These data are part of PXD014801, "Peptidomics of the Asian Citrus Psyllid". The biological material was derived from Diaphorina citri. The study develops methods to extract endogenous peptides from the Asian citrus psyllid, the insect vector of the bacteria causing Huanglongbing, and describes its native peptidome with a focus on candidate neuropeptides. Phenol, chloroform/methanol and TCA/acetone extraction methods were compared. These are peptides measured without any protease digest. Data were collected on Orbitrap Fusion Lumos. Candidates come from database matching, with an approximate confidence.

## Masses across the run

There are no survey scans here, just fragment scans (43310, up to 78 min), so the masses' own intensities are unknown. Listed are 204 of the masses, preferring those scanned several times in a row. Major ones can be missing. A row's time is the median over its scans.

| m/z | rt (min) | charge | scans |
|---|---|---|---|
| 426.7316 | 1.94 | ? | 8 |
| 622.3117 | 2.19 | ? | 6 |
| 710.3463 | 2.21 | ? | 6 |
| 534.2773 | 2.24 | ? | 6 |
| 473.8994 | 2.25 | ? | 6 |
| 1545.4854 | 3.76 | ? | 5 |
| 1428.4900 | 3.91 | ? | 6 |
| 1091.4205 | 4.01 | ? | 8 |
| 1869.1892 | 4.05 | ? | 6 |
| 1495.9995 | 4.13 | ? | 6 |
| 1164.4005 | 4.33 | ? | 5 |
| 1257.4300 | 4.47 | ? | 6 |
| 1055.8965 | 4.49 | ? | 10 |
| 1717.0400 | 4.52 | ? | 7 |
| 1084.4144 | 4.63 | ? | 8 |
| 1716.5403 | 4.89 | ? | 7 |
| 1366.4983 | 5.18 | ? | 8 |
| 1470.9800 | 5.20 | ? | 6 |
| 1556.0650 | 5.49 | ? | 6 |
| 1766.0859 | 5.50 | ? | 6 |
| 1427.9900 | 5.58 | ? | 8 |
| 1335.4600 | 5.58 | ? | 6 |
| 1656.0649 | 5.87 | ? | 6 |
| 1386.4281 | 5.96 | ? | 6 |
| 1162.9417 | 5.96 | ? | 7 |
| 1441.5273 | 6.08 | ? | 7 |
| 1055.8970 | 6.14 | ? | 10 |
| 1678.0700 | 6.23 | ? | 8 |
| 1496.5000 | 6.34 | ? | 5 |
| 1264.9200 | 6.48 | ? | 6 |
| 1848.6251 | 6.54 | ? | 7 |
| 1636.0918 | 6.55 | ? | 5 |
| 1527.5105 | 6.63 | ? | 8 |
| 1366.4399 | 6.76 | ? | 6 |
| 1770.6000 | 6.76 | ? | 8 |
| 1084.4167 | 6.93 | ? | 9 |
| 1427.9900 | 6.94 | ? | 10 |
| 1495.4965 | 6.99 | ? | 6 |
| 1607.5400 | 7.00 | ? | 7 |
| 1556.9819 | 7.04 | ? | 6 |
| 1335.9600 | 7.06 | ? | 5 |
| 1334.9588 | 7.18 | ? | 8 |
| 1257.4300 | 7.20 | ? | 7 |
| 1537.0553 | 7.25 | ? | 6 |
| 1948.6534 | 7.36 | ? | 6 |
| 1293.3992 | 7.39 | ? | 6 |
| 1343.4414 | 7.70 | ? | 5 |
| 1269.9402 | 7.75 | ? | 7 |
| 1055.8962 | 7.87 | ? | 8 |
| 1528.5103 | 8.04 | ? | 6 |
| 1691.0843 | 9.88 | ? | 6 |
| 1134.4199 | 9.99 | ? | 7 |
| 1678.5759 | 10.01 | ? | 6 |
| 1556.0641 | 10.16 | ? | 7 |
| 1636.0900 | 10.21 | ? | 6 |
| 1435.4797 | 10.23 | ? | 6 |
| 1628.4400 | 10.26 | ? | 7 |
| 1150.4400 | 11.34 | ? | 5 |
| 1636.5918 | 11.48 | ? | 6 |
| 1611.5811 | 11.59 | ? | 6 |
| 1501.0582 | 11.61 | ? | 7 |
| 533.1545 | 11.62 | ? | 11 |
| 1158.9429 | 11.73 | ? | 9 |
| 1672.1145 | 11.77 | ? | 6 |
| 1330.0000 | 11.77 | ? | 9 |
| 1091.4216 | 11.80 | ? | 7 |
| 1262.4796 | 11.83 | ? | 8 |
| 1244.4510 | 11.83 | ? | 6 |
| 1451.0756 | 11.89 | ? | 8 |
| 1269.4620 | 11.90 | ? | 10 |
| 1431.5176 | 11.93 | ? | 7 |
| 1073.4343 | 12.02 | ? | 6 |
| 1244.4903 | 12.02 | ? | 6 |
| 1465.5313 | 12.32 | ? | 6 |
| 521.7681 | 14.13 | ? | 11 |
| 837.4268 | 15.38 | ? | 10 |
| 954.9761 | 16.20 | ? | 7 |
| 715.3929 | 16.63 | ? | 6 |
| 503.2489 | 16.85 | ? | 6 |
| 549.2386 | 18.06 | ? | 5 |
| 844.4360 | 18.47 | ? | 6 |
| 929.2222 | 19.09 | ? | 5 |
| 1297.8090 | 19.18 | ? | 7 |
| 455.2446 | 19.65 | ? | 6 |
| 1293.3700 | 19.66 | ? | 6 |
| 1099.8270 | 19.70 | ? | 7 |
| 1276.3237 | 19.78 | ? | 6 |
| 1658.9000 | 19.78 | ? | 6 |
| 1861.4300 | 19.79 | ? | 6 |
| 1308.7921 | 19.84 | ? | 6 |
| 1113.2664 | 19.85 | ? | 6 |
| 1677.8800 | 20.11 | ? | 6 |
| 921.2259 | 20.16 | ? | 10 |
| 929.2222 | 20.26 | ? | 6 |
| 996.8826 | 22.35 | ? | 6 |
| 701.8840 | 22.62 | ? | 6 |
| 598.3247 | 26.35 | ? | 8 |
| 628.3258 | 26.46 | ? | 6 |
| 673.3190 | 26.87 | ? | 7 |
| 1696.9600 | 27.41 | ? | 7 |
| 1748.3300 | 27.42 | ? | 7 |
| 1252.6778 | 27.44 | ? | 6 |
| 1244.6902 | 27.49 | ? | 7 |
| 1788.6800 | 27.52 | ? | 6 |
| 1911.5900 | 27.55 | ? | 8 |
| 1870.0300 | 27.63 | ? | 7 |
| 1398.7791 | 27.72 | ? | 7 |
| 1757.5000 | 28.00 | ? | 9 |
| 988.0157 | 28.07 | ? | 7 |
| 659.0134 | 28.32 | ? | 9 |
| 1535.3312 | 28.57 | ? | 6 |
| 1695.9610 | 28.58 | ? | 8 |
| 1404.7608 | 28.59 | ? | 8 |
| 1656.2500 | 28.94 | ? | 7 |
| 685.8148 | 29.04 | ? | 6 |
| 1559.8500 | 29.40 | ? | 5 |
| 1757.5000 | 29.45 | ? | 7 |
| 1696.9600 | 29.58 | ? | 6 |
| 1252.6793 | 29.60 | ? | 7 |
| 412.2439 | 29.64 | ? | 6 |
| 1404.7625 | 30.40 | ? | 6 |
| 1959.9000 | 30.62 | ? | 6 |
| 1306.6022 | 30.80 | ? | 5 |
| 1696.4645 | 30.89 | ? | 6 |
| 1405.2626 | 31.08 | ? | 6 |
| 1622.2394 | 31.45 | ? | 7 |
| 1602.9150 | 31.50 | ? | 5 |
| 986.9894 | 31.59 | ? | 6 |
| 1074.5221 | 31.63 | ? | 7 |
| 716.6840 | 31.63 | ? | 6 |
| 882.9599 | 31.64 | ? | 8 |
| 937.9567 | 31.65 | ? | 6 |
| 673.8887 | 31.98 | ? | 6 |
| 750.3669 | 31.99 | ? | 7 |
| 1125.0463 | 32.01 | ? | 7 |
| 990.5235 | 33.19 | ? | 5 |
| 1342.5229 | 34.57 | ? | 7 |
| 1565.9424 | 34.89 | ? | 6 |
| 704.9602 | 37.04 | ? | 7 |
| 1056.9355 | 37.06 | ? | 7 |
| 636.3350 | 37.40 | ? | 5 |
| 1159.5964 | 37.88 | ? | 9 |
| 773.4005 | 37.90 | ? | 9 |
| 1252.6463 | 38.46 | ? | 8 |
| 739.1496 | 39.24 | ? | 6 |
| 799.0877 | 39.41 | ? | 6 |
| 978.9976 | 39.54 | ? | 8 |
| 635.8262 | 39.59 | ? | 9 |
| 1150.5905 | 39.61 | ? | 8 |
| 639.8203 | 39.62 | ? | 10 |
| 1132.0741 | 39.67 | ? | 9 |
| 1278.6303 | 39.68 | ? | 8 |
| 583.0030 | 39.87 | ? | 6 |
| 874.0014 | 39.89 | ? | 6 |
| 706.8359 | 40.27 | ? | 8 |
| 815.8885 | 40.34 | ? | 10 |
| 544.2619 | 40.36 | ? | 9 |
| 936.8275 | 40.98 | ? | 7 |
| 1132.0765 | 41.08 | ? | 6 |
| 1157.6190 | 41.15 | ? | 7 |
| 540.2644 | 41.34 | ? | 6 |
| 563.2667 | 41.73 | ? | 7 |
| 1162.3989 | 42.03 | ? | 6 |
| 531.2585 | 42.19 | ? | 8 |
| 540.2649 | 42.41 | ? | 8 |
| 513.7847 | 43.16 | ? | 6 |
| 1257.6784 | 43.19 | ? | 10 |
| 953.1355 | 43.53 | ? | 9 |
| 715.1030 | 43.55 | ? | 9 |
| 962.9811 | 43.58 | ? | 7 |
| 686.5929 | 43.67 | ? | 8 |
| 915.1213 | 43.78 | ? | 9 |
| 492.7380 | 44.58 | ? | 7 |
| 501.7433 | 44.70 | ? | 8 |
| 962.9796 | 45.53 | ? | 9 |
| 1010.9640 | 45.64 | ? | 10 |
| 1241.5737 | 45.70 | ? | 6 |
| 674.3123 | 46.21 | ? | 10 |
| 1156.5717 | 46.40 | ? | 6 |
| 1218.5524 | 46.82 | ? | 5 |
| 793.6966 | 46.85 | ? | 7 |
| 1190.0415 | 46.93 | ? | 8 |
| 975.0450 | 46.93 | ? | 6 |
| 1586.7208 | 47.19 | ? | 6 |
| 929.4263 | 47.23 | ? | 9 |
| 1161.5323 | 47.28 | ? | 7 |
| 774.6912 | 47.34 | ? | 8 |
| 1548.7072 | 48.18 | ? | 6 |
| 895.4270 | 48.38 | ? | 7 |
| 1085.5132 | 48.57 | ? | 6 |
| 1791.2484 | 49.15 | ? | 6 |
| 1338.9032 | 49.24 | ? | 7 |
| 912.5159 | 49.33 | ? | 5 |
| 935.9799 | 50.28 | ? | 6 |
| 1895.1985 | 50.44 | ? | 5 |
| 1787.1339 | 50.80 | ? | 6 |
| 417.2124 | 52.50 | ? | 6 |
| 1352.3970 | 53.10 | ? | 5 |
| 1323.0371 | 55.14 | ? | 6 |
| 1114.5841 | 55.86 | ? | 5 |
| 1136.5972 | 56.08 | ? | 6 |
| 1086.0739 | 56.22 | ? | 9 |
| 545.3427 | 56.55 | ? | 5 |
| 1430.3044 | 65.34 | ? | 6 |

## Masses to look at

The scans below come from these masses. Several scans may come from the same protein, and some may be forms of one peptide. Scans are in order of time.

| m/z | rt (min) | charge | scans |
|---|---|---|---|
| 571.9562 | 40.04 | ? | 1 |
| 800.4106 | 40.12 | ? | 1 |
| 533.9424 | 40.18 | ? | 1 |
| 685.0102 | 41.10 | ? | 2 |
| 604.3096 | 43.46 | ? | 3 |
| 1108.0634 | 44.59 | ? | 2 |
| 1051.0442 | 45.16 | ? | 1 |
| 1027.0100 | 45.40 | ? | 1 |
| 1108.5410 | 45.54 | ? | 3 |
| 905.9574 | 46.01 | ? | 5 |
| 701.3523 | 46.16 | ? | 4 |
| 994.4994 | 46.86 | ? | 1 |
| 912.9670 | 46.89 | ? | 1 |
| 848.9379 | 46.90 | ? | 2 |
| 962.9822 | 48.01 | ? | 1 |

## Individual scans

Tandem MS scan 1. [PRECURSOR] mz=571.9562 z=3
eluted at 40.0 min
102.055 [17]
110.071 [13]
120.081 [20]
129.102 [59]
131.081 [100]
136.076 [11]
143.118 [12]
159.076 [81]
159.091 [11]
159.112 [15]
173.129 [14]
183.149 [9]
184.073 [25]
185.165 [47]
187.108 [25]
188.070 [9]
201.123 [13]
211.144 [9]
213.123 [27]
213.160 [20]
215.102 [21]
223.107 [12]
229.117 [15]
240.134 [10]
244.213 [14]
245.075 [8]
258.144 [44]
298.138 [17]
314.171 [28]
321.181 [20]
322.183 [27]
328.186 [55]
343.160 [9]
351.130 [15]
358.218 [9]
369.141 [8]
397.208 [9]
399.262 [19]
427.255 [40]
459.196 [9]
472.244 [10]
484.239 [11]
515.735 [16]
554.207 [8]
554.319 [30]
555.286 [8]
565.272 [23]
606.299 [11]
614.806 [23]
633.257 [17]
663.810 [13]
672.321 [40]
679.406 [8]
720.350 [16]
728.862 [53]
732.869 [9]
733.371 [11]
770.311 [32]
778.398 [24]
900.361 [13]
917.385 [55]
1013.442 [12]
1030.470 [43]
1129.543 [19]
Peaks accounted for:
131.081 a(2)
159.076 b(2)
328.186 internal VLD
917.385 y(7)
728.862 y(12)(2+)
185.165 internal VL-CO
258.144 b(3)
1030.470 y(8)
672.321 y(11)(2+)
427.255 internal VLDV
770.311 y(6)
554.319 internal IFHR
314.171 internal DVV
187.108 internal DV-CO
778.398 y(13)(2+)
614.806 y(10)(2+)
565.272 y(9)(2+)
215.102 internal DV
120.081 immonium F
213.160 internal VL
1129.543 y(9)
633.257 y(5)
720.350 y(12)-NH3(2+)
515.735 y(8)(2+)
229.117 internal LD
900.361 y(7)-NH3
663.810 y(11)-NH3(2+)
110.071 immonium H
201.123 internal LD-CO
1013.442 y(8)-NH3
606.299 y(10)-NH3(2+)
240.134 b(3)-H2O
459.196 y(7)(2+)
Assignment: SAVLDVVIFHRDDNN
Reliability: very strong
From: Allergen Cr-PI (LOC103514781, A0A1S4EI64)

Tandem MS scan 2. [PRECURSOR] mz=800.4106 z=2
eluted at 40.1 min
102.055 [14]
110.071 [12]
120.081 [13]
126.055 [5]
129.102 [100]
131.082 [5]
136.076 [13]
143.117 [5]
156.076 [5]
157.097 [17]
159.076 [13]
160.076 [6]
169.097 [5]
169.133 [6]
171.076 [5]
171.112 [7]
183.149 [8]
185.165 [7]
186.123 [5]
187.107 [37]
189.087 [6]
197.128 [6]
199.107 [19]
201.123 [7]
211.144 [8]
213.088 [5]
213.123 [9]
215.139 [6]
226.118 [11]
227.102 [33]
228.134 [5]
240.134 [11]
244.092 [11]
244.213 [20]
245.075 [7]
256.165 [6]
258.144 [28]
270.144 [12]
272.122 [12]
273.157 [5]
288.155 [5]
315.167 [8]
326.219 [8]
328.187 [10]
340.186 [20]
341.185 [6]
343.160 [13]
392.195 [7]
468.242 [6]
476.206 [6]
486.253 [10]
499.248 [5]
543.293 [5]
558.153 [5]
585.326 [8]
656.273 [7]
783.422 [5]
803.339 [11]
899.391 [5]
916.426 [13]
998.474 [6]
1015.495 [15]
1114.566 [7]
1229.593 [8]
Against scan 1, this peptide measures about 114.04 Da lighter. Recurring here: that scan's b(2) and b(3). Shifted by that mass: scan 1's y(6) to 656.273 (y(5) here), y(7) to 803.339 (y(6) here), y(8) to 916.426 (y(7) here), y(9) to 1015.495 (y(8) here).
Peaks accounted for:
258.144 b(3)
1015.495 y(8)
916.426 y(7)
159.076 b(2)
120.081 immonium F
110.071 immonium H
240.134 b(3)-H2O
803.339 y(6)
328.187 internal VLD
486.253 b(5)
585.326 b(6)
1229.593 y(10)
656.273 y(5)
1114.566 y(9)
468.242 b(5)-H2O
998.474 y(8)-NH3
131.082 a(2)
899.391 y(7)-NH3
499.248 y(8)-H2O(2+)
Assignment: SAVLDVVIFHRDDN
Reliability: very strong
From: Allergen Cr-PI (LOC103514781, A0A1S4EI64)

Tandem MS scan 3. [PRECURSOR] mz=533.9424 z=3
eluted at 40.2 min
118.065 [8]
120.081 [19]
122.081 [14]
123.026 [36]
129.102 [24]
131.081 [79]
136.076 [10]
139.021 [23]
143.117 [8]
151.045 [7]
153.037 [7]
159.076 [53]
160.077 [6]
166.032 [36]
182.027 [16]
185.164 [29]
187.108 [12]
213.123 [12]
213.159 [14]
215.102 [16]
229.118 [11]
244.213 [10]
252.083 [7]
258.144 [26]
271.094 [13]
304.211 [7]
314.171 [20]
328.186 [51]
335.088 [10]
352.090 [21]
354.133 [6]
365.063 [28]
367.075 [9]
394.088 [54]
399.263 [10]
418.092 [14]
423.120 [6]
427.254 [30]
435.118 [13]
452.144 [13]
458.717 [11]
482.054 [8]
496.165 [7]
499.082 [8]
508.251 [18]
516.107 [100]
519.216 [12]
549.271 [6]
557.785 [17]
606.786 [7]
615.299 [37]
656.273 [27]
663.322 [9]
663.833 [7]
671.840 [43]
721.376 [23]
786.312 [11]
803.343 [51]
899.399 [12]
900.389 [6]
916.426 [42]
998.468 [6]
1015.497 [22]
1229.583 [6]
Same neutral mass as scan 2, in a different charge state and at about the same time. Shared peaks include scan 2's b(2), b(3), y(5), y(6), y(7), y(8) and y(10).
Peaks accounted for:
131.081 a(2)
159.076 b(2)
803.343 y(6)
328.186 internal VLD
671.840 y(11)(2+)
916.426 y(7)
615.299 y(10)(2+)
427.254 internal VLDV
185.164 internal VL-CO
656.273 y(5)
258.144 b(3)
721.376 y(12)(2+)
1015.497 y(8)
314.171 internal DVV
120.081 immonium F
508.251 y(8)(2+)
557.785 y(9)(2+)
215.102 internal DV
213.159 internal VL
187.108 internal DV-CO
519.216 y(4)
899.399 y(7)-NH3
229.118 internal LD
458.717 y(7)(2+)
786.312 y(6)-NH3
663.322 y(11)-NH3(2+)
606.786 y(10)-NH3(2+)
998.468 y(8)-NH3
1229.583 y(10)
549.271 y(9)-NH3(2+)
Assignment: SAVLDVVIFHRDDN
Reliability: very strong
From: Allergen Cr-PI (LOC103514781, A0A1S4EI64)

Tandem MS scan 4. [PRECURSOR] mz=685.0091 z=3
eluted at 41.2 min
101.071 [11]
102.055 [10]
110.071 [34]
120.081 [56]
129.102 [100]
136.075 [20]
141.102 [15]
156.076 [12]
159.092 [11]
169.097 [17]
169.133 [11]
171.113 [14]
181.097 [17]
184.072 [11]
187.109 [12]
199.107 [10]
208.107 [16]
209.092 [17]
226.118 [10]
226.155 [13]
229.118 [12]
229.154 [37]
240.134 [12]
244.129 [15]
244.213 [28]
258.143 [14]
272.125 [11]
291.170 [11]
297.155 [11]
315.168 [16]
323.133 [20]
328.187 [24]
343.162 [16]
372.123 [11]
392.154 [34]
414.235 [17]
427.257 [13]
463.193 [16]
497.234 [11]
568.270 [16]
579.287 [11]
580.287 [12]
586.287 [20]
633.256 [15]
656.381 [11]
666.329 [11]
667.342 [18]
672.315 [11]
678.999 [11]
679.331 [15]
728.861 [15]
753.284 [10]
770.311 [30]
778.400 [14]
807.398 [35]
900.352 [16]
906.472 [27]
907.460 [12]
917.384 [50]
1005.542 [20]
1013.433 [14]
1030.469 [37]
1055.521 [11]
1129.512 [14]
Relative to scan 1, the neutral mass is about 339.16 Da heavier. Shared peaks include that scan's y(5), y(6), y(7), y(8), y(11)(2+), y(12)(2+) and y(13)(2+).
Peaks accounted for:
120.081 immonium F
917.384 y(7)
1030.469 y(8)
807.398 b(8)-H2O
110.071 immonium H
770.311 y(6)
906.472 b(9)-H2O
328.187 internal VLD
323.133 b(3)-NH3
1005.542 b(10)-H2O
209.092 b(2)-NH3
208.107 b(2)-H2O
900.352 y(7)-NH3
679.331 precursor-NH3(3+)
728.861 y(12)(2+)
633.256 y(5)
1013.433 y(8)-NH3
171.113 internal AV
778.400 y(13)(2+)
258.143 internal SAV
427.257 internal VLDV
240.134 internal SAV-H2O
229.118 internal LD
579.287 b(6)-H2O
101.071 a(1)
672.315 y(11)(2+)
678.999 precursor-H2O(3+)
753.284 y(6)-NH3
226.118 b(2)
Assignment: QPNSAVLDVVIFHRDDNN
Reliability: strong
From: Allergen Cr-PI (LOC103514781, A0A1S4EI64)

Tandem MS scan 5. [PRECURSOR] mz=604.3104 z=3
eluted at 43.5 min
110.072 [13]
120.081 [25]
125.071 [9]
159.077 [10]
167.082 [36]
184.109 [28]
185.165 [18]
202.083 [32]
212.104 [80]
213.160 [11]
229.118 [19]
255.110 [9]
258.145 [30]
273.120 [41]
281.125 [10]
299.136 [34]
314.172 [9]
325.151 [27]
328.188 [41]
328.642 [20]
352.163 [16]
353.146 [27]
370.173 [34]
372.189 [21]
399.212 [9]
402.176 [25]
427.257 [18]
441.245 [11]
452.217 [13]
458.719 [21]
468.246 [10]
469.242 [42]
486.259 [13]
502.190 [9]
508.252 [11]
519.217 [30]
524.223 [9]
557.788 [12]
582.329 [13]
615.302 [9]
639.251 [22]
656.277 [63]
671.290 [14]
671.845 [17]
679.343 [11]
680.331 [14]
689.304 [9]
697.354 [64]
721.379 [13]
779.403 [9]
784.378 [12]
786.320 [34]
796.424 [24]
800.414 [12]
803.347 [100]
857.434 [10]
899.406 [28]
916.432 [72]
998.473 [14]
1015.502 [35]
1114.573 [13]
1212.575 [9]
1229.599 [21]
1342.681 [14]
Compared with scan 2, this peptide measures about 211.10 Da heavier. The peaks in common include scan 2's y(5), y(6), y(7), y(8), y(9) and y(10). Shifted by that mass: scan 2's b(2) to 370.173 (b(4) here), b(3) to 469.242 (b(5) here), b(5) to 697.354 (b(7) here), b(6) to 796.424 (b(8) here).
Peaks accounted for:
803.347 y(6)
212.104 b(2)
916.432 y(7)
697.354 b(7)
656.277 y(5)
469.242 b(5)
328.188 internal VLD
273.120 internal NSA
1015.502 y(8)
370.173 b(4)
299.136 b(3)
786.320 y(6)-NH3
202.083 internal NS
519.217 y(4)
258.145 internal SAV
184.109 a(2)
899.406 y(7)-NH3
353.146 b(4)-NH3
120.081 immonium F
402.176 y(6)(2+)
796.424 b(8)
639.251 y(5)-NH3
372.189 internal NSAV
458.719 y(7)(2+)
1229.599 y(10)
328.642 y(5)(2+)
229.118 internal LD
185.165 internal VL-CO
427.257 internal VLDV
671.845 y(11)(2+)
352.163 b(4)-H2O
1342.681 y(11)
680.331 b(7)-NH3
998.473 y(8)-NH3
582.329 b(6)
110.072 immonium H
721.379 y(12)(2+)
452.217 b(5)-NH3
1114.573 y(9)
800.414 y(14)(2+)
557.788 y(9)(2+)
508.252 y(8)(2+)
679.343 b(7)-H2O
441.245 a(5)
213.160 internal VL
159.077 internal SA
281.125 b(3)-H2O
857.434 y(15)(2+)
255.110 internal NSA-H2O
1212.575 y(10)-NH3
314.172 internal DVV
615.302 y(10)(2+)
779.403 b(8)-NH3
524.223 internal HRDD
502.190 y(4)-NH3
Assignment: PNSAVLDVVIFHRDDN
Reliability: very strong
From: Allergen Cr-PI (LOC103514781, A0A1S4EI64)

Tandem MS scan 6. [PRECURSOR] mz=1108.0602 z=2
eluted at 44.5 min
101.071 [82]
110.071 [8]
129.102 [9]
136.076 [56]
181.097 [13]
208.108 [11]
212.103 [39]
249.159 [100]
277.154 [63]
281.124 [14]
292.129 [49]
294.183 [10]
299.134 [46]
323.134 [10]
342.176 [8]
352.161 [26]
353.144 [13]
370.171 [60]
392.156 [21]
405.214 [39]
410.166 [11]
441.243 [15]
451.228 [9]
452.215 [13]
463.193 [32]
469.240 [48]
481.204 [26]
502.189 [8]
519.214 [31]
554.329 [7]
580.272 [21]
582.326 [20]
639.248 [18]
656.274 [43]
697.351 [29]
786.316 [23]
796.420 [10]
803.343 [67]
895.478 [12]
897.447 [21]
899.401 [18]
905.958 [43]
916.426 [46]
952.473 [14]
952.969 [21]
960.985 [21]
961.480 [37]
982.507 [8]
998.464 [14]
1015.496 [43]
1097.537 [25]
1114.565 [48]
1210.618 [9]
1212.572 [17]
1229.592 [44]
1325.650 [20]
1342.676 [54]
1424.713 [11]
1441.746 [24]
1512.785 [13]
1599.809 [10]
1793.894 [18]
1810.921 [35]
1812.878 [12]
Relative to scan 5, the neutral mass is about 404.20 Da heavier. The peaks in common include that scan's y(4), y(5), y(6), y(7), y(8), y(9), y(10) and y(11).
Peaks accounted for:
249.159 a(2)
101.071 immonium Q
803.343 y(6)
277.154 b(2)
370.171 internal PNSA
136.076 immonium Y
1342.676 y(11)
292.129 internal YQ
469.240 internal PNSAV
1114.565 y(9)
916.426 y(7)
299.134 internal PNS
1229.592 y(10)
905.958 y(16)(2+)
1015.496 y(8)
656.274 y(5)
212.103 internal PN
405.214 b(3)
961.480 y(17)-NH3(2+)
1810.921 y(16)
519.214 y(4)
1097.537 y(9)-NH3
1441.746 y(12)
786.316 y(6)-NH3
960.985 y(17)-H2O(2+)
897.447 y(16)-NH3(2+)
582.326 internal PNSAVL
1325.650 y(11)-NH3
639.248 y(5)-NH3
899.401 y(7)-NH3
1793.894 y(16)-NH3
1212.572 y(10)-NH3
998.464 y(8)-NH3
281.124 internal PNS-H2O
1512.785 y(13)
1424.713 y(12)-NH3
1599.809 y(14)
110.071 immonium H
502.189 y(4)-NH3
Assignment: IYQPNSAVLDVVIFHRDDN
Reliability: very strong
From: Allergen Cr-PI (LOC103514781, A0A1S4EI64)

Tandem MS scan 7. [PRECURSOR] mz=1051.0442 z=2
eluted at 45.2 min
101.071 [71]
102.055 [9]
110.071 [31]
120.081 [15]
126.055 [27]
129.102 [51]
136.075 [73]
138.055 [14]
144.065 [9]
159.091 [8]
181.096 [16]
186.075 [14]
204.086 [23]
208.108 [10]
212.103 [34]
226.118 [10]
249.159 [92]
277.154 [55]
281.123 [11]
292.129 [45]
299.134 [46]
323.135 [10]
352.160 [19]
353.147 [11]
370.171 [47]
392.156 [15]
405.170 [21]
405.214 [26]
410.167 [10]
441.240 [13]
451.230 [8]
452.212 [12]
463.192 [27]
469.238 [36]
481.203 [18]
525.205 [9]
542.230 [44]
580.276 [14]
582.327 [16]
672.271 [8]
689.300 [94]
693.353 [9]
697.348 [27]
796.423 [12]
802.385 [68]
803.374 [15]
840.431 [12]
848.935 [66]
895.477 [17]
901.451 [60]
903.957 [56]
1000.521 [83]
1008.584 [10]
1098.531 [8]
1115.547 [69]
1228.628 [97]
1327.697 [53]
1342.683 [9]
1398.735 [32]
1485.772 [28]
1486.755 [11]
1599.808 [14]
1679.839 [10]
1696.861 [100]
Against scan 6, the neutral mass is about 114.03 Da lighter. The peaks in common include that scan's b(2) and b(3). Shifted by that mass: scan 6's y(5) to 542.230 (y(4) here), y(6) to 689.300 (y(5) here), y(7) to 802.385 (y(6) here), y(8) to 901.451 (y(7) here), y(9) to 1000.521 (y(8) here).
Peaks accounted for:
1696.861 y(15)
1228.628 y(10)
689.300 y(5)
249.159 a(2)
1000.521 y(8)
136.075 immonium Y
101.071 immonium Q
1115.547 y(9)
802.385 y(6)
848.935 y(15)(2+)
901.451 y(7)
903.957 y(16)-H2O(2+)
277.154 b(2)
1327.697 y(11)
370.171 internal PNSA
299.134 internal PNS
292.129 internal YQ
542.230 y(4)
469.238 internal PNSAV
212.103 internal PN
1398.735 y(12)
110.071 immonium H
1485.772 y(13)
405.214 b(3)
405.170 y(3)
582.327 internal PNSAVL
120.081 immonium F
1599.808 y(14)
281.123 internal PNS-H2O
1679.839 y(15)-NH3
226.118 internal QP
525.205 y(4)-NH3
672.271 y(5)-NH3
Assignment: IYQPNSAVLDVVIFHRDD
Reliability: very strong
From: Allergen Cr-PI (LOC103514781, A0A1S4EI64)

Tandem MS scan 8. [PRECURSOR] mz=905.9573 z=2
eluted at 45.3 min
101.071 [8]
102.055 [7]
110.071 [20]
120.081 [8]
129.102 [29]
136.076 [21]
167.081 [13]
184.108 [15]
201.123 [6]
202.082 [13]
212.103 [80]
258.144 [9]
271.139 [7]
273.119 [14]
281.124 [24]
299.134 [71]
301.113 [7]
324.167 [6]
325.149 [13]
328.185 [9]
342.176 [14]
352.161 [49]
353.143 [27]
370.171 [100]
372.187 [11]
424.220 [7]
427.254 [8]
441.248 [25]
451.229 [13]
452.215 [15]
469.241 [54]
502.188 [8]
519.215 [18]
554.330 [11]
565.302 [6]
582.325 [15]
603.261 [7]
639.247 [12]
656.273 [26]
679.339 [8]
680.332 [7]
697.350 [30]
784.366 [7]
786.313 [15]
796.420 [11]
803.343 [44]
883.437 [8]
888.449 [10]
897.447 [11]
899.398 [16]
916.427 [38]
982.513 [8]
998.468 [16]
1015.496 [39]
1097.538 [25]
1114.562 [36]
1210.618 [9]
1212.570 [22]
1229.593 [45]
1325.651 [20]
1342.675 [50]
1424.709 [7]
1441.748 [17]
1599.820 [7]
Same neutral mass as scan 5, at another charge, but 2 min later. The peaks in common include that scan's y(4), y(5), y(6), y(7), y(8), y(9), y(10) and y(11).
Peaks accounted for:
370.171 b(4)
212.103 b(2)
299.134 b(3)
469.241 b(5)
1342.675 y(11)
352.161 b(4)-H2O
1229.593 y(10)
803.343 y(6)
1015.496 y(8)
916.427 y(7)
1114.562 y(9)
697.350 b(7)
353.143 b(4)-NH3
656.273 y(5)
441.248 a(5)
1097.538 y(9)-NH3
281.124 b(3)-H2O
1212.570 y(10)-NH3
1325.651 y(11)-NH3
110.071 immonium H
519.215 y(4)
1441.748 y(12)
998.468 y(8)-NH3
899.398 y(7)-NH3
786.313 y(6)-NH3
184.108 a(2)
582.325 b(6)
452.215 b(5)-NH3
273.119 internal NSA
342.176 a(4)
451.229 b(5)-H2O
202.082 internal NS
639.247 y(5)-NH3
897.447 precursor-NH3(2+)
554.330 a(6)
372.187 internal NSAV
796.420 b(8)
258.144 internal SAV
328.185 internal VLD
120.081 immonium F
502.188 y(4)-NH3
427.254 internal VLDV
679.339 b(7)-H2O
1599.820 y(14)
1424.709 y(12)-NH3
271.139 a(3)
565.302 b(6)-NH3
Assignment: PNSAVLDVVIFHRDDN
Reliability: moderate
Could also be: NPSAVLDVVIFHRDDN - very weak
Two adjacent residues could be the other way round.
From: Allergen Cr-PI (LOC103514781, A0A1S4EI64), if the peptide is right

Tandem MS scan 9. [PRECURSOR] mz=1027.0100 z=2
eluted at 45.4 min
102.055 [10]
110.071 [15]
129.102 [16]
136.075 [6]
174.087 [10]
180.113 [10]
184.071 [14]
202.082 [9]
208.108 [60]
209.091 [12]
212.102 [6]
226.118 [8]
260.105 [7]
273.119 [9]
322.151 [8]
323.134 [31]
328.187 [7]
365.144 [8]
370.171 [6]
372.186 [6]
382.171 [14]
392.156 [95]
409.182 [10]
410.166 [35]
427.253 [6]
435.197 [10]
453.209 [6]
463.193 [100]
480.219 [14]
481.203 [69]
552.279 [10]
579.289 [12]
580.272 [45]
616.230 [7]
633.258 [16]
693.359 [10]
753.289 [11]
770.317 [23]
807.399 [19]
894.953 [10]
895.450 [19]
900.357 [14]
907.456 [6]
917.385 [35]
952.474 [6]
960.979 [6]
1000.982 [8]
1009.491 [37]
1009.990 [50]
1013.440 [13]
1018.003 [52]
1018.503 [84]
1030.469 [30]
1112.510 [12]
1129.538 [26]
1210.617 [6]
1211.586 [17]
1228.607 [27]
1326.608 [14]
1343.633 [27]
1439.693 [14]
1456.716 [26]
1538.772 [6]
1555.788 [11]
Same neutral mass as scan 4, in a different charge state, but 4 min later. Recurring here: that scan's b(2), y(5), y(6), y(7) and y(8).
Peaks accounted for:
1018.503 precursor-NH3(2+)
481.203 b(5)-NH3
208.108 b(2)-H2O
1018.003 precursor-H2O(2+)
580.272 b(6)-NH3
410.166 b(4)-NH3
917.385 y(7)
323.134 b(3)-NH3
1030.469 y(8)
1228.607 y(10)
1343.633 y(11)
1456.716 y(12)
1129.538 y(9)
770.317 y(6)
807.399 b(8)-H2O
895.450 b(16)-NH3(2+)
1211.586 y(10)-NH3
633.258 y(5)
110.071 immonium H
184.071 internal NS-H2O
1326.608 y(11)-NH3
480.219 b(5)-H2O
900.357 y(7)-NH3
1439.693 y(12)-NH3
1013.440 y(8)-NH3
579.289 b(6)-H2O
1112.510 y(9)-NH3
209.091 b(2)-NH3
753.289 y(6)-NH3
1555.788 y(13)
409.182 b(4)-H2O
894.953 b(16)-H2O(2+)
174.087 internal NS-CO
693.359 b(7)-NH3
273.119 internal NSA
202.082 internal NS
226.118 b(2)
322.151 b(3)-H2O
616.230 y(5)-NH3
328.187 internal VLD
370.171 internal PNSA
372.186 internal NSAV
907.456 b(9)-NH3
952.474 b(17)-NH3(2+)
960.979 b(17)(2+)
427.253 internal VLDV
212.102 internal PN
Assignment: QPNSAVLDVVIFHRDDNN
Reliability: very strong
From: Allergen Cr-PI (LOC103514781, A0A1S4EI64)

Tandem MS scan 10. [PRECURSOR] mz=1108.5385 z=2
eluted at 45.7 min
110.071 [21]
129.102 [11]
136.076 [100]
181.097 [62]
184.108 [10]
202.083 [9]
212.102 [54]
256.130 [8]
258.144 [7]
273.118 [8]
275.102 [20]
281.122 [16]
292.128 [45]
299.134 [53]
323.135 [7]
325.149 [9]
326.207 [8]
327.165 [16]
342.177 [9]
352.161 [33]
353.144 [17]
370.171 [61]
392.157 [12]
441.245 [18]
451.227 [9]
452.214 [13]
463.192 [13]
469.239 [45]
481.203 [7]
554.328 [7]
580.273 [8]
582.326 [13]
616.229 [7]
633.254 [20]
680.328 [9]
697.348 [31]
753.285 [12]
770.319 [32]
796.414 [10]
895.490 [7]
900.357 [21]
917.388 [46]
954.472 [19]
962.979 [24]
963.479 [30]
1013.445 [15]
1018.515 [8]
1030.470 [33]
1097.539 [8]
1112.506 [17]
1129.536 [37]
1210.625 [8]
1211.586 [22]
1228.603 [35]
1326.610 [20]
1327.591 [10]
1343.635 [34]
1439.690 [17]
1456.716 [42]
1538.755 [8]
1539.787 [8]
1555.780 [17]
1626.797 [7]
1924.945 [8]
Against scan 4, the neutral mass is about 163.06 Da heavier. The peaks in common include that scan's y(5), y(6), y(7) and y(8).
Peaks accounted for:
136.076 immonium Y
370.171 internal PNSA
212.102 internal PN
299.134 internal PNS
917.388 y(7)
292.128 b(2)
469.239 internal PNSAV
1456.716 y(12)
1129.536 y(9)
1228.603 y(10)
1343.635 y(11)
1030.470 y(8)
770.319 y(6)
963.479 y(17)(2+) 13C
962.979 y(17)(2+)
1211.586 y(10)-NH3
900.357 y(7)-NH3
110.071 immonium H
1326.610 y(11)-NH3
275.102 b(2)-NH3
633.254 y(5)
954.472 y(17)-NH3(2+)
1555.780 y(13)
1112.506 y(9)-NH3
1439.690 y(12)-NH3
281.122 internal PNS-H2O
1013.445 y(8)-NH3
582.326 internal PNSAVL
753.285 y(6)-NH3
184.108 internal PN-CO
202.083 internal NS
1538.755 y(13)-NH3
1924.945 y(17)
273.118 internal NSA
616.229 y(5)-NH3
258.144 internal SAV
Assignment: YQPNSAVLDVVIFHRDDNN
Reliability: very strong
From: Allergen Cr-PI (LOC103514781, A0A1S4EI64)

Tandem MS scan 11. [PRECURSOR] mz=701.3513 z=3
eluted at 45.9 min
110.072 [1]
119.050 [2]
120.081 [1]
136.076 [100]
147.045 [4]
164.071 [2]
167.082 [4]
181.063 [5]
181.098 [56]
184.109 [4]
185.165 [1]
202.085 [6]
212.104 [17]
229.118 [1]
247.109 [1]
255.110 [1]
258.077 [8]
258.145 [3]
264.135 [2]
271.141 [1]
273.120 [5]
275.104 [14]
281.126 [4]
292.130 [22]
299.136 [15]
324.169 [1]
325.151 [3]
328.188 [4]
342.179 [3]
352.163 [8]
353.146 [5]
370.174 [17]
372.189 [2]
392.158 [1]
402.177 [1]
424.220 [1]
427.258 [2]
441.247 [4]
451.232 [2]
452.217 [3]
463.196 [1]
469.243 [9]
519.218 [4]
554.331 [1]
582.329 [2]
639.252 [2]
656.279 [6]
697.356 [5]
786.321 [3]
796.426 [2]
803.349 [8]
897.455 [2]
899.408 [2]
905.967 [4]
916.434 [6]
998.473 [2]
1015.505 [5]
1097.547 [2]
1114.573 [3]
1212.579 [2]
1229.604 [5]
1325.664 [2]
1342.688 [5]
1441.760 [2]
Compared with scan 6, the neutral mass is about 113.07 Da lighter. The peaks in common include that scan's y(6), y(7), y(8), y(9), y(10), y(11), y(12) and y(16)(2+).
Peaks accounted for:
136.076 immonium Y
292.130 b(2)
212.104 internal PN
370.174 internal PNSA
299.136 internal PNS
275.104 b(2)-NH3
469.243 internal PNSAV
803.349 y(6)
916.434 y(7)
202.085 internal NS
656.279 y(5)
1342.688 y(11)
1015.505 y(8)
1229.604 y(10)
273.120 internal NSA
281.126 internal PNS-H2O
184.109 internal PN-CO
905.967 y(16)(2+)
519.218 y(4)
328.188 internal VLD
1114.573 y(9)
258.145 internal SAV
786.321 y(6)-NH3
264.135 a(2)
372.189 internal NSAV
899.408 y(7)-NH3
1325.664 y(11)-NH3
1212.579 y(10)-NH3
639.252 y(5)-NH3
1097.547 y(9)-NH3
582.329 internal PNSAVL
998.473 y(8)-NH3
427.258 internal VLDV
1441.760 y(12)
897.455 y(16)-NH3(2+)
402.177 y(6)(2+)
120.081 immonium F
255.110 internal NSA-H2O
110.072 immonium H
Assignment: YQPNSAVLDVVIFHRDDN
Reliability: very strong
From: Allergen Cr-PI (LOC103514781, A0A1S4EI64)

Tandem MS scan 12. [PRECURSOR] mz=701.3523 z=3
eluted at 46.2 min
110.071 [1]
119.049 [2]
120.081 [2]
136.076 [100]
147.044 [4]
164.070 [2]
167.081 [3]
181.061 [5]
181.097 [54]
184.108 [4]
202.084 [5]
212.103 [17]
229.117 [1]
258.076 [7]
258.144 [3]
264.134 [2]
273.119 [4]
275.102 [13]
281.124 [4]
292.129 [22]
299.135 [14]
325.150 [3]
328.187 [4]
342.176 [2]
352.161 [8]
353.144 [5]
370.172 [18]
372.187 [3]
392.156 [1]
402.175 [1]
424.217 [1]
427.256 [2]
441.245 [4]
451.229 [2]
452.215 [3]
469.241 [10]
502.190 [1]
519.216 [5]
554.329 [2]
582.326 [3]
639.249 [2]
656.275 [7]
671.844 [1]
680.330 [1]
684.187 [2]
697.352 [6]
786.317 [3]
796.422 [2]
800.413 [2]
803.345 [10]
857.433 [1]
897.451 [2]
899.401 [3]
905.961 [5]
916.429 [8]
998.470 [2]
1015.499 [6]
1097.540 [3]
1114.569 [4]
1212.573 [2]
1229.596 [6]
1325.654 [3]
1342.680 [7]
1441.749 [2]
The same precursor as scan 11 and at about the same time. The peaks in common include that scan's y(6)(2+), y(7), y(8), y(9), y(10), y(11), y(12) and y(16)(2+).
Peaks accounted for:
136.076 immonium Y
292.129 b(2)
370.172 internal PNSA
212.103 internal PN
299.135 internal PNS
275.102 b(2)-NH3
469.241 internal PNSAV
803.345 y(6)
916.429 y(7)
656.275 y(5)
1342.680 y(11)
1015.499 y(8)
1229.596 y(10)
202.084 internal NS
905.961 y(16)(2+)
519.216 y(4)
273.119 internal NSA
1114.569 y(9)
281.124 internal PNS-H2O
184.108 internal PN-CO
328.187 internal VLD
786.317 y(6)-NH3
258.144 internal SAV
899.401 y(7)-NH3
1325.654 y(11)-NH3
582.326 internal PNSAVL
372.187 internal NSAV
1097.540 y(9)-NH3
264.134 a(2)
639.249 y(5)-NH3
1212.573 y(10)-NH3
998.470 y(8)-NH3
897.451 y(16)-NH3(2+)
1441.749 y(12)
427.256 internal VLDV
120.081 immonium F
800.413 y(14)(2+)
502.190 y(4)-NH3
671.844 y(11)(2+)
110.071 immonium H
402.175 y(6)(2+)
857.433 y(15)(2+)
Assignment: YQPNSAVLDVVIFHRDDN
Reliability: very strong
From: Allergen Cr-PI (LOC103514781, A0A1S4EI64)

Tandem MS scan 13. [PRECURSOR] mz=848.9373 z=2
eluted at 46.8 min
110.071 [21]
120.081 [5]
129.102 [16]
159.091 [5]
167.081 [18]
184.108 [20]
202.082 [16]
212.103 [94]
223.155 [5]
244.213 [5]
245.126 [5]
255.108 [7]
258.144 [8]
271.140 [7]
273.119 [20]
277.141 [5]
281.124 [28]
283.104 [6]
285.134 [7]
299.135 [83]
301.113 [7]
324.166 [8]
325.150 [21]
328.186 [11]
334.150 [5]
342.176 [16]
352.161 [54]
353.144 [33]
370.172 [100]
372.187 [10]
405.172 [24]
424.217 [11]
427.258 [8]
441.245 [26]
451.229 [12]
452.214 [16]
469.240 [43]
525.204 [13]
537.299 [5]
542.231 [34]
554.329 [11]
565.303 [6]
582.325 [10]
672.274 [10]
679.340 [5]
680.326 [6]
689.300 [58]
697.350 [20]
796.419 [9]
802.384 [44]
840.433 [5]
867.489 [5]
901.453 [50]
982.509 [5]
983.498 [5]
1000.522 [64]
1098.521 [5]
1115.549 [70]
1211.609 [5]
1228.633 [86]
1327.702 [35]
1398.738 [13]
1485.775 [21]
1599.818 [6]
Relative to scan 5, the neutral mass is about 114.05 Da lighter. Recurring here: scan 5's b(2), b(3), b(4), b(5), b(6), b(7) and b(8). Moved by the same mass: that scan's y(4) to 405.172 (y(3) here), y(5) to 542.231 (y(4) here), y(6) to 689.300 (y(5) here), y(7) to 802.384 (y(6) here), y(8) to 901.453 (y(7) here).
Peaks accounted for:
370.172 b(4)
212.103 b(2)
1228.633 y(10)
299.135 b(3)
1115.549 y(9)
1000.522 y(8)
689.300 y(5)
352.161 b(4)-H2O
901.453 y(7)
802.384 y(6)
469.240 b(5)
1327.702 y(11)
542.231 y(4)
353.144 b(4)-NH3
281.124 b(3)-H2O
441.245 a(5)
405.172 y(3)
110.071 immonium H
1485.775 y(13)
184.108 a(2)
697.350 b(7)
273.119 internal NSA
342.176 a(4)
202.082 internal NS
452.214 b(5)-NH3
525.204 y(4)-NH3
1398.738 y(12)
451.229 y(7)(2+)
554.329 a(6)
328.186 internal VLD
672.274 y(5)-NH3
582.325 b(6)
372.187 internal NSAV
796.419 b(8)
427.258 internal VLDV
258.144 internal SAV
285.134 internal FH
255.108 internal NSA-H2O
271.140 a(3)
680.326 b(7)-NH3
1599.818 y(14)
565.303 b(6)-NH3
679.340 b(7)-H2O
1211.609 y(10)-NH3
1098.521 y(9)-NH3
982.509 y(8)-H2O
983.498 y(8)-NH3
120.081 immonium F
Assignment: PNSAVLDVVIFHRDD
Reliability: very strong
From: Allergen Cr-PI (LOC103514781, A0A1S4EI64)

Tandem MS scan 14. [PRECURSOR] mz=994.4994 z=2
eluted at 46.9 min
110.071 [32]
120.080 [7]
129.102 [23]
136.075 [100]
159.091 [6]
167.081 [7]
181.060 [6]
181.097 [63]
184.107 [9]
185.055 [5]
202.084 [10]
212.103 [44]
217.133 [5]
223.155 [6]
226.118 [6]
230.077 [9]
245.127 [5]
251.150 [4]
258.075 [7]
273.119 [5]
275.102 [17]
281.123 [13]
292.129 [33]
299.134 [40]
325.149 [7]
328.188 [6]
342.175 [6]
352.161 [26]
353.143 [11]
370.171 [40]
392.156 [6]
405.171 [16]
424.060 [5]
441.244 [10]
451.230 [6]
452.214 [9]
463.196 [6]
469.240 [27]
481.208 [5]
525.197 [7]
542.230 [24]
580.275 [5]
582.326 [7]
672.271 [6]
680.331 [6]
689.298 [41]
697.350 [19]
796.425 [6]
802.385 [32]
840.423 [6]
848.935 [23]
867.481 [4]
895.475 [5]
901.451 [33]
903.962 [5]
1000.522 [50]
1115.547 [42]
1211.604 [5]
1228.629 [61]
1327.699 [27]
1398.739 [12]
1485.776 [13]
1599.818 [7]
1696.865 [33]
Against scan 7, this peptide measures about 113.09 Da lighter. The peaks in common include scan 7's y(9), y(10), y(11), y(12), y(13), y(14), y(15) and y(15)(2+). Moved by the same mass: scan 7's b(3) to 292.129 (b(2) here).
Peaks accounted for:
136.075 immonium Y
1228.629 y(10)
1000.522 y(8)
212.103 internal PN
1115.547 y(9)
689.298 y(5)
299.134 internal PNS
370.171 internal PNSA
292.129 b(2)
901.451 y(7)
1696.865 y(15)
110.071 immonium H
802.385 y(6)
1327.699 y(11)
469.240 internal PNSAV
542.230 y(4)
848.935 y(15)(2+)
275.102 b(2)-NH3
405.171 y(3)
281.123 internal PNS-H2O
1485.776 y(13)
1398.739 y(12)
202.084 internal NS
184.107 internal PN-CO
582.326 internal PNSAVL
120.080 immonium F
1599.818 y(14)
226.118 internal QP
672.271 y(5)-NH3
840.423 y(15)-NH3(2+)
328.188 internal VLD
903.962 y(16)-H2O(2+)
273.119 internal NSA
1211.604 y(10)-NH3
Assignment: YQPNSAVLDVVIFHRDD
Reliability: very strong
From: Allergen Cr-PI (LOC103514781, A0A1S4EI64)

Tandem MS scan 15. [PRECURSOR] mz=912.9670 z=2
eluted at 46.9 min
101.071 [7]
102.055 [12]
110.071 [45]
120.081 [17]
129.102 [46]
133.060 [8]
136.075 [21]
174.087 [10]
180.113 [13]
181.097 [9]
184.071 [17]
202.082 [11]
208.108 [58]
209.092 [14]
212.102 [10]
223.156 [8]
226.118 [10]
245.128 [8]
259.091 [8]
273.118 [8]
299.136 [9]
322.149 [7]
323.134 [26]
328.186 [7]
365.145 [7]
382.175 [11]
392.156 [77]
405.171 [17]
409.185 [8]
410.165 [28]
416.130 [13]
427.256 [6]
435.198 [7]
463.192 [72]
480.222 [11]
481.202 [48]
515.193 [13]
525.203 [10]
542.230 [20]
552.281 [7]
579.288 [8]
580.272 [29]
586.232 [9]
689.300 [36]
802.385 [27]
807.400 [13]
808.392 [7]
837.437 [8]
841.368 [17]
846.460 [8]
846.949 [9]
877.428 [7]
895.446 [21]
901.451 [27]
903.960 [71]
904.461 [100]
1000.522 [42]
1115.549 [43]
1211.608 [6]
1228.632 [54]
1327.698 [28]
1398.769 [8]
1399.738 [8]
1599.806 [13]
Relative to scan 13, this peptide measures about 128.06 Da heavier. Shared peaks include that scan's y(5), y(6), y(7), y(8), y(9), y(10), y(11) and y(14).
Peaks accounted for:
904.461 precursor-NH3(2+)
903.960 precursor-H2O(2+)
208.108 b(2)-H2O
1228.632 y(10)
481.202 b(5)-NH3
110.071 immonium H
1115.549 y(9)
1000.522 y(8)
689.300 y(5)
580.272 b(6)-NH3
410.165 b(4)-NH3
1327.698 y(11)
802.385 y(6)
901.451 y(7)
323.134 b(3)-NH3
542.230 y(4)
405.171 y(3)
184.071 internal NS-H2O
120.081 immonium F
209.092 b(2)-NH3
1599.806 y(14)
807.400 b(8)-H2O
480.222 b(5)-H2O
202.082 internal NS
525.203 y(4)-NH3
212.102 internal PN
174.087 internal NS-CO
226.118 b(2)
299.136 internal PNS
273.118 internal NSA
579.288 b(6)-H2O
837.437 b(15)-H2O(2+)
409.185 b(4)-H2O
808.392 b(8)-NH3
101.071 a(1)
328.186 internal VLD
322.149 b(3)-H2O
1211.608 y(10)-NH3
427.256 internal VLDV
Assignment: QPNSAVLDVVIFHRDD
Reliability: very strong
From: Allergen Cr-PI (LOC103514781, A0A1S4EI64)

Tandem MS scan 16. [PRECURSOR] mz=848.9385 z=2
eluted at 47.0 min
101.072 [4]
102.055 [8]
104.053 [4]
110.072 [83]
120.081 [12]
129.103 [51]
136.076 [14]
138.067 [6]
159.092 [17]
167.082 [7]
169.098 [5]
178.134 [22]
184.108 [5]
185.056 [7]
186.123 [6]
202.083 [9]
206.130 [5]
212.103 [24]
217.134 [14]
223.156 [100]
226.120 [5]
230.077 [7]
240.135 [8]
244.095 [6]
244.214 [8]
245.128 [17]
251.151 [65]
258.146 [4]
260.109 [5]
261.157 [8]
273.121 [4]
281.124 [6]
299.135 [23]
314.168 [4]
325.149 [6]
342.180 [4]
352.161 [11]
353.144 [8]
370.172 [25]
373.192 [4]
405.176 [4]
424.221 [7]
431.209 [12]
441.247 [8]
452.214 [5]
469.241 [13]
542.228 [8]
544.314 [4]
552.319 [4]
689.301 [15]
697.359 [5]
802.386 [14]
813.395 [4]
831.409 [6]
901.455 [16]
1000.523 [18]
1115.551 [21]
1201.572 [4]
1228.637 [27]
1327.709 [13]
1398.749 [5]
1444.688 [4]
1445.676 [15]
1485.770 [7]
Same precursor as scan 13 and at about the same time. Shared peaks include scan 13's y(6), y(7), y(8), y(9), y(10), y(11), y(12) and y(13).
Peaks accounted for:
110.072 immonium H
1228.637 y(10)
370.172 b(4)
212.103 b(2)
299.135 b(3)
1115.551 y(9)
1000.523 y(8)
901.455 y(7)
689.301 y(5)
802.386 y(6)
1327.709 y(11)
469.241 b(5)
120.081 immonium F
352.161 b(4)-H2O
202.083 internal NS
542.228 y(4)
441.247 a(5)
240.135 internal SAV-H2O
353.144 b(4)-NH3
1485.770 y(13)
281.124 b(3)-H2O
452.214 b(5)-NH3
184.108 a(2)
1398.749 y(12)
697.359 b(7)
405.176 y(3)
258.146 internal SAV
273.121 internal NSA
342.180 a(4)
Assignment: PNSAVLDVVIFHRDD
Reliability: very strong
From: Allergen Cr-PI (LOC103514781, A0A1S4EI64)

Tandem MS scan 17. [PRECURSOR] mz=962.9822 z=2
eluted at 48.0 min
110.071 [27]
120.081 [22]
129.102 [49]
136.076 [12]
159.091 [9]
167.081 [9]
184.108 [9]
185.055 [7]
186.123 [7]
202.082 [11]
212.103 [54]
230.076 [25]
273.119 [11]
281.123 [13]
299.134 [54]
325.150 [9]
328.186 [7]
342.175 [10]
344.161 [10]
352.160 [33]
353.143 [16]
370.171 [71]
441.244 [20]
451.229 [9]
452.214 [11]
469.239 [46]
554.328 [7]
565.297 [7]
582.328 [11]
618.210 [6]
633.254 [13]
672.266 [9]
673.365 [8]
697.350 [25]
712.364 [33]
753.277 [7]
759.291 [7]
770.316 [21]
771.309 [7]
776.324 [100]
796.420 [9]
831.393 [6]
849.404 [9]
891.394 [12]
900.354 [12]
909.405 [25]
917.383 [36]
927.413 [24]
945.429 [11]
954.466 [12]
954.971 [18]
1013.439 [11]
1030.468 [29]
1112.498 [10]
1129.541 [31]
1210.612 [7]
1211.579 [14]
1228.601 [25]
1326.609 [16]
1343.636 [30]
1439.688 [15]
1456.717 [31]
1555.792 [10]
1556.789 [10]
Relative to scan 5, this peptide measures about 114.04 Da heavier. Shared peaks include that scan's b(2), b(3), b(4), b(5), b(6), b(7) and b(8). Shifted by that mass: scan 5's y(4) to 633.254 (y(5) here), y(5) to 770.316 (y(6) here), y(6) to 917.383 (y(7) here), y(7) to 1030.468 (y(8) here), y(8) to 1129.541 (y(9) here).
Peaks accounted for:
370.171 b(4)
299.134 b(3)
212.103 b(2)
469.239 b(5)
917.383 y(7)
352.160 b(4)-H2O
1456.717 y(12)
1129.541 y(9)
1343.636 y(11)
1030.468 y(8)
110.071 immonium H
697.350 b(7)
1228.601 y(10)
230.076 y(2)-NH3
120.081 immonium F
770.316 y(6)
441.244 a(5)
954.971 precursor-NH3(2+) 13C
353.143 b(4)-NH3
1326.609 y(11)-NH3
1439.688 y(12)-NH3
1211.579 y(10)-NH3
281.123 b(3)-H2O
633.254 y(5)
900.354 y(7)-NH3
954.466 precursor-NH3(2+)
452.214 b(5)-NH3
202.082 internal NS
582.328 b(6)
273.119 internal NSA
1013.439 y(8)-NH3
1112.498 y(9)-NH3
1556.789 y(13) 13C
1555.792 y(13)
342.175 a(4)
451.229 b(5)-H2O
796.420 b(8)
184.108 a(2)
554.328 a(6)
328.186 internal VLD
565.297 b(6)-NH3
Assignment: PNSAVLDVVIFHRDDNN
Reliability: strong
Could also be: NPSAVLDVVIFHRDDNN - very weak
Two adjacent residues could be the other way round.
From: Allergen Cr-PI (LOC103514781, A0A1S4EI64)

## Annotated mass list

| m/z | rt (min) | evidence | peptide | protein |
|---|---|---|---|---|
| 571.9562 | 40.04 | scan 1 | SAVLDVVIFHRDDNN | Allergen Cr-PI (A0A1S4EI64) |
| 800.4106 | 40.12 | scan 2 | SAVLDVVIFHRDDN | Allergen Cr-PI (A0A1S4EI64) |
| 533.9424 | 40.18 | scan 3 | SAVLDVVIFHRDDN | Allergen Cr-PI (A0A1S4EI64) |
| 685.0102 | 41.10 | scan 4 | QPNSAVLDVVIFHRDDNN | Allergen Cr-PI (A0A1S4EI64) |
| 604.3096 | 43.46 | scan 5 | PNSAVLDVVIFHRDDN | Allergen Cr-PI (A0A1S4EI64) |
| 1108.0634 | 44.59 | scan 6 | IYQPNSAVLDVVIFHRDDN | Allergen Cr-PI (A0A1S4EI64) |
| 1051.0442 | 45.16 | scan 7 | IYQPNSAVLDVVIFHRDD | Allergen Cr-PI (A0A1S4EI64) |
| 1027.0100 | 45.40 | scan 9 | QPNSAVLDVVIFHRDDNN | Allergen Cr-PI (A0A1S4EI64) |
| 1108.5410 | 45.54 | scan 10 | YQPNSAVLDVVIFHRDDNN | Allergen Cr-PI (A0A1S4EI64) |
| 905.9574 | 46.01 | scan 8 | PNSAVLDVVIFHRDDN (uncertain) | Allergen Cr-PI (A0A1S4EI64), if the peptide is right |
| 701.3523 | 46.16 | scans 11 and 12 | YQPNSAVLDVVIFHRDDN | Allergen Cr-PI (A0A1S4EI64) |
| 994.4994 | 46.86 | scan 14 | YQPNSAVLDVVIFHRDD | Allergen Cr-PI (A0A1S4EI64) |
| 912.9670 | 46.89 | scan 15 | QPNSAVLDVVIFHRDD | Allergen Cr-PI (A0A1S4EI64) |
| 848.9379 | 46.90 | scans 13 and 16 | PNSAVLDVVIFHRDD | Allergen Cr-PI (A0A1S4EI64) |
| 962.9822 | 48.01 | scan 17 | PNSAVLDVVIFHRDDNN | Allergen Cr-PI (A0A1S4EI64) |

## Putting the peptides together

- Scans 1, 2, 3, 4, 5, 6, 7, 9, 10, 11, 12, 13, 14, 15, 16 and 17: 12 peptides of Allergen Cr-PI (LOC103514781, A0A1S4EI64). These scans cover residues 995-1014 of its 1078 residues. Scan 8 may belong here too.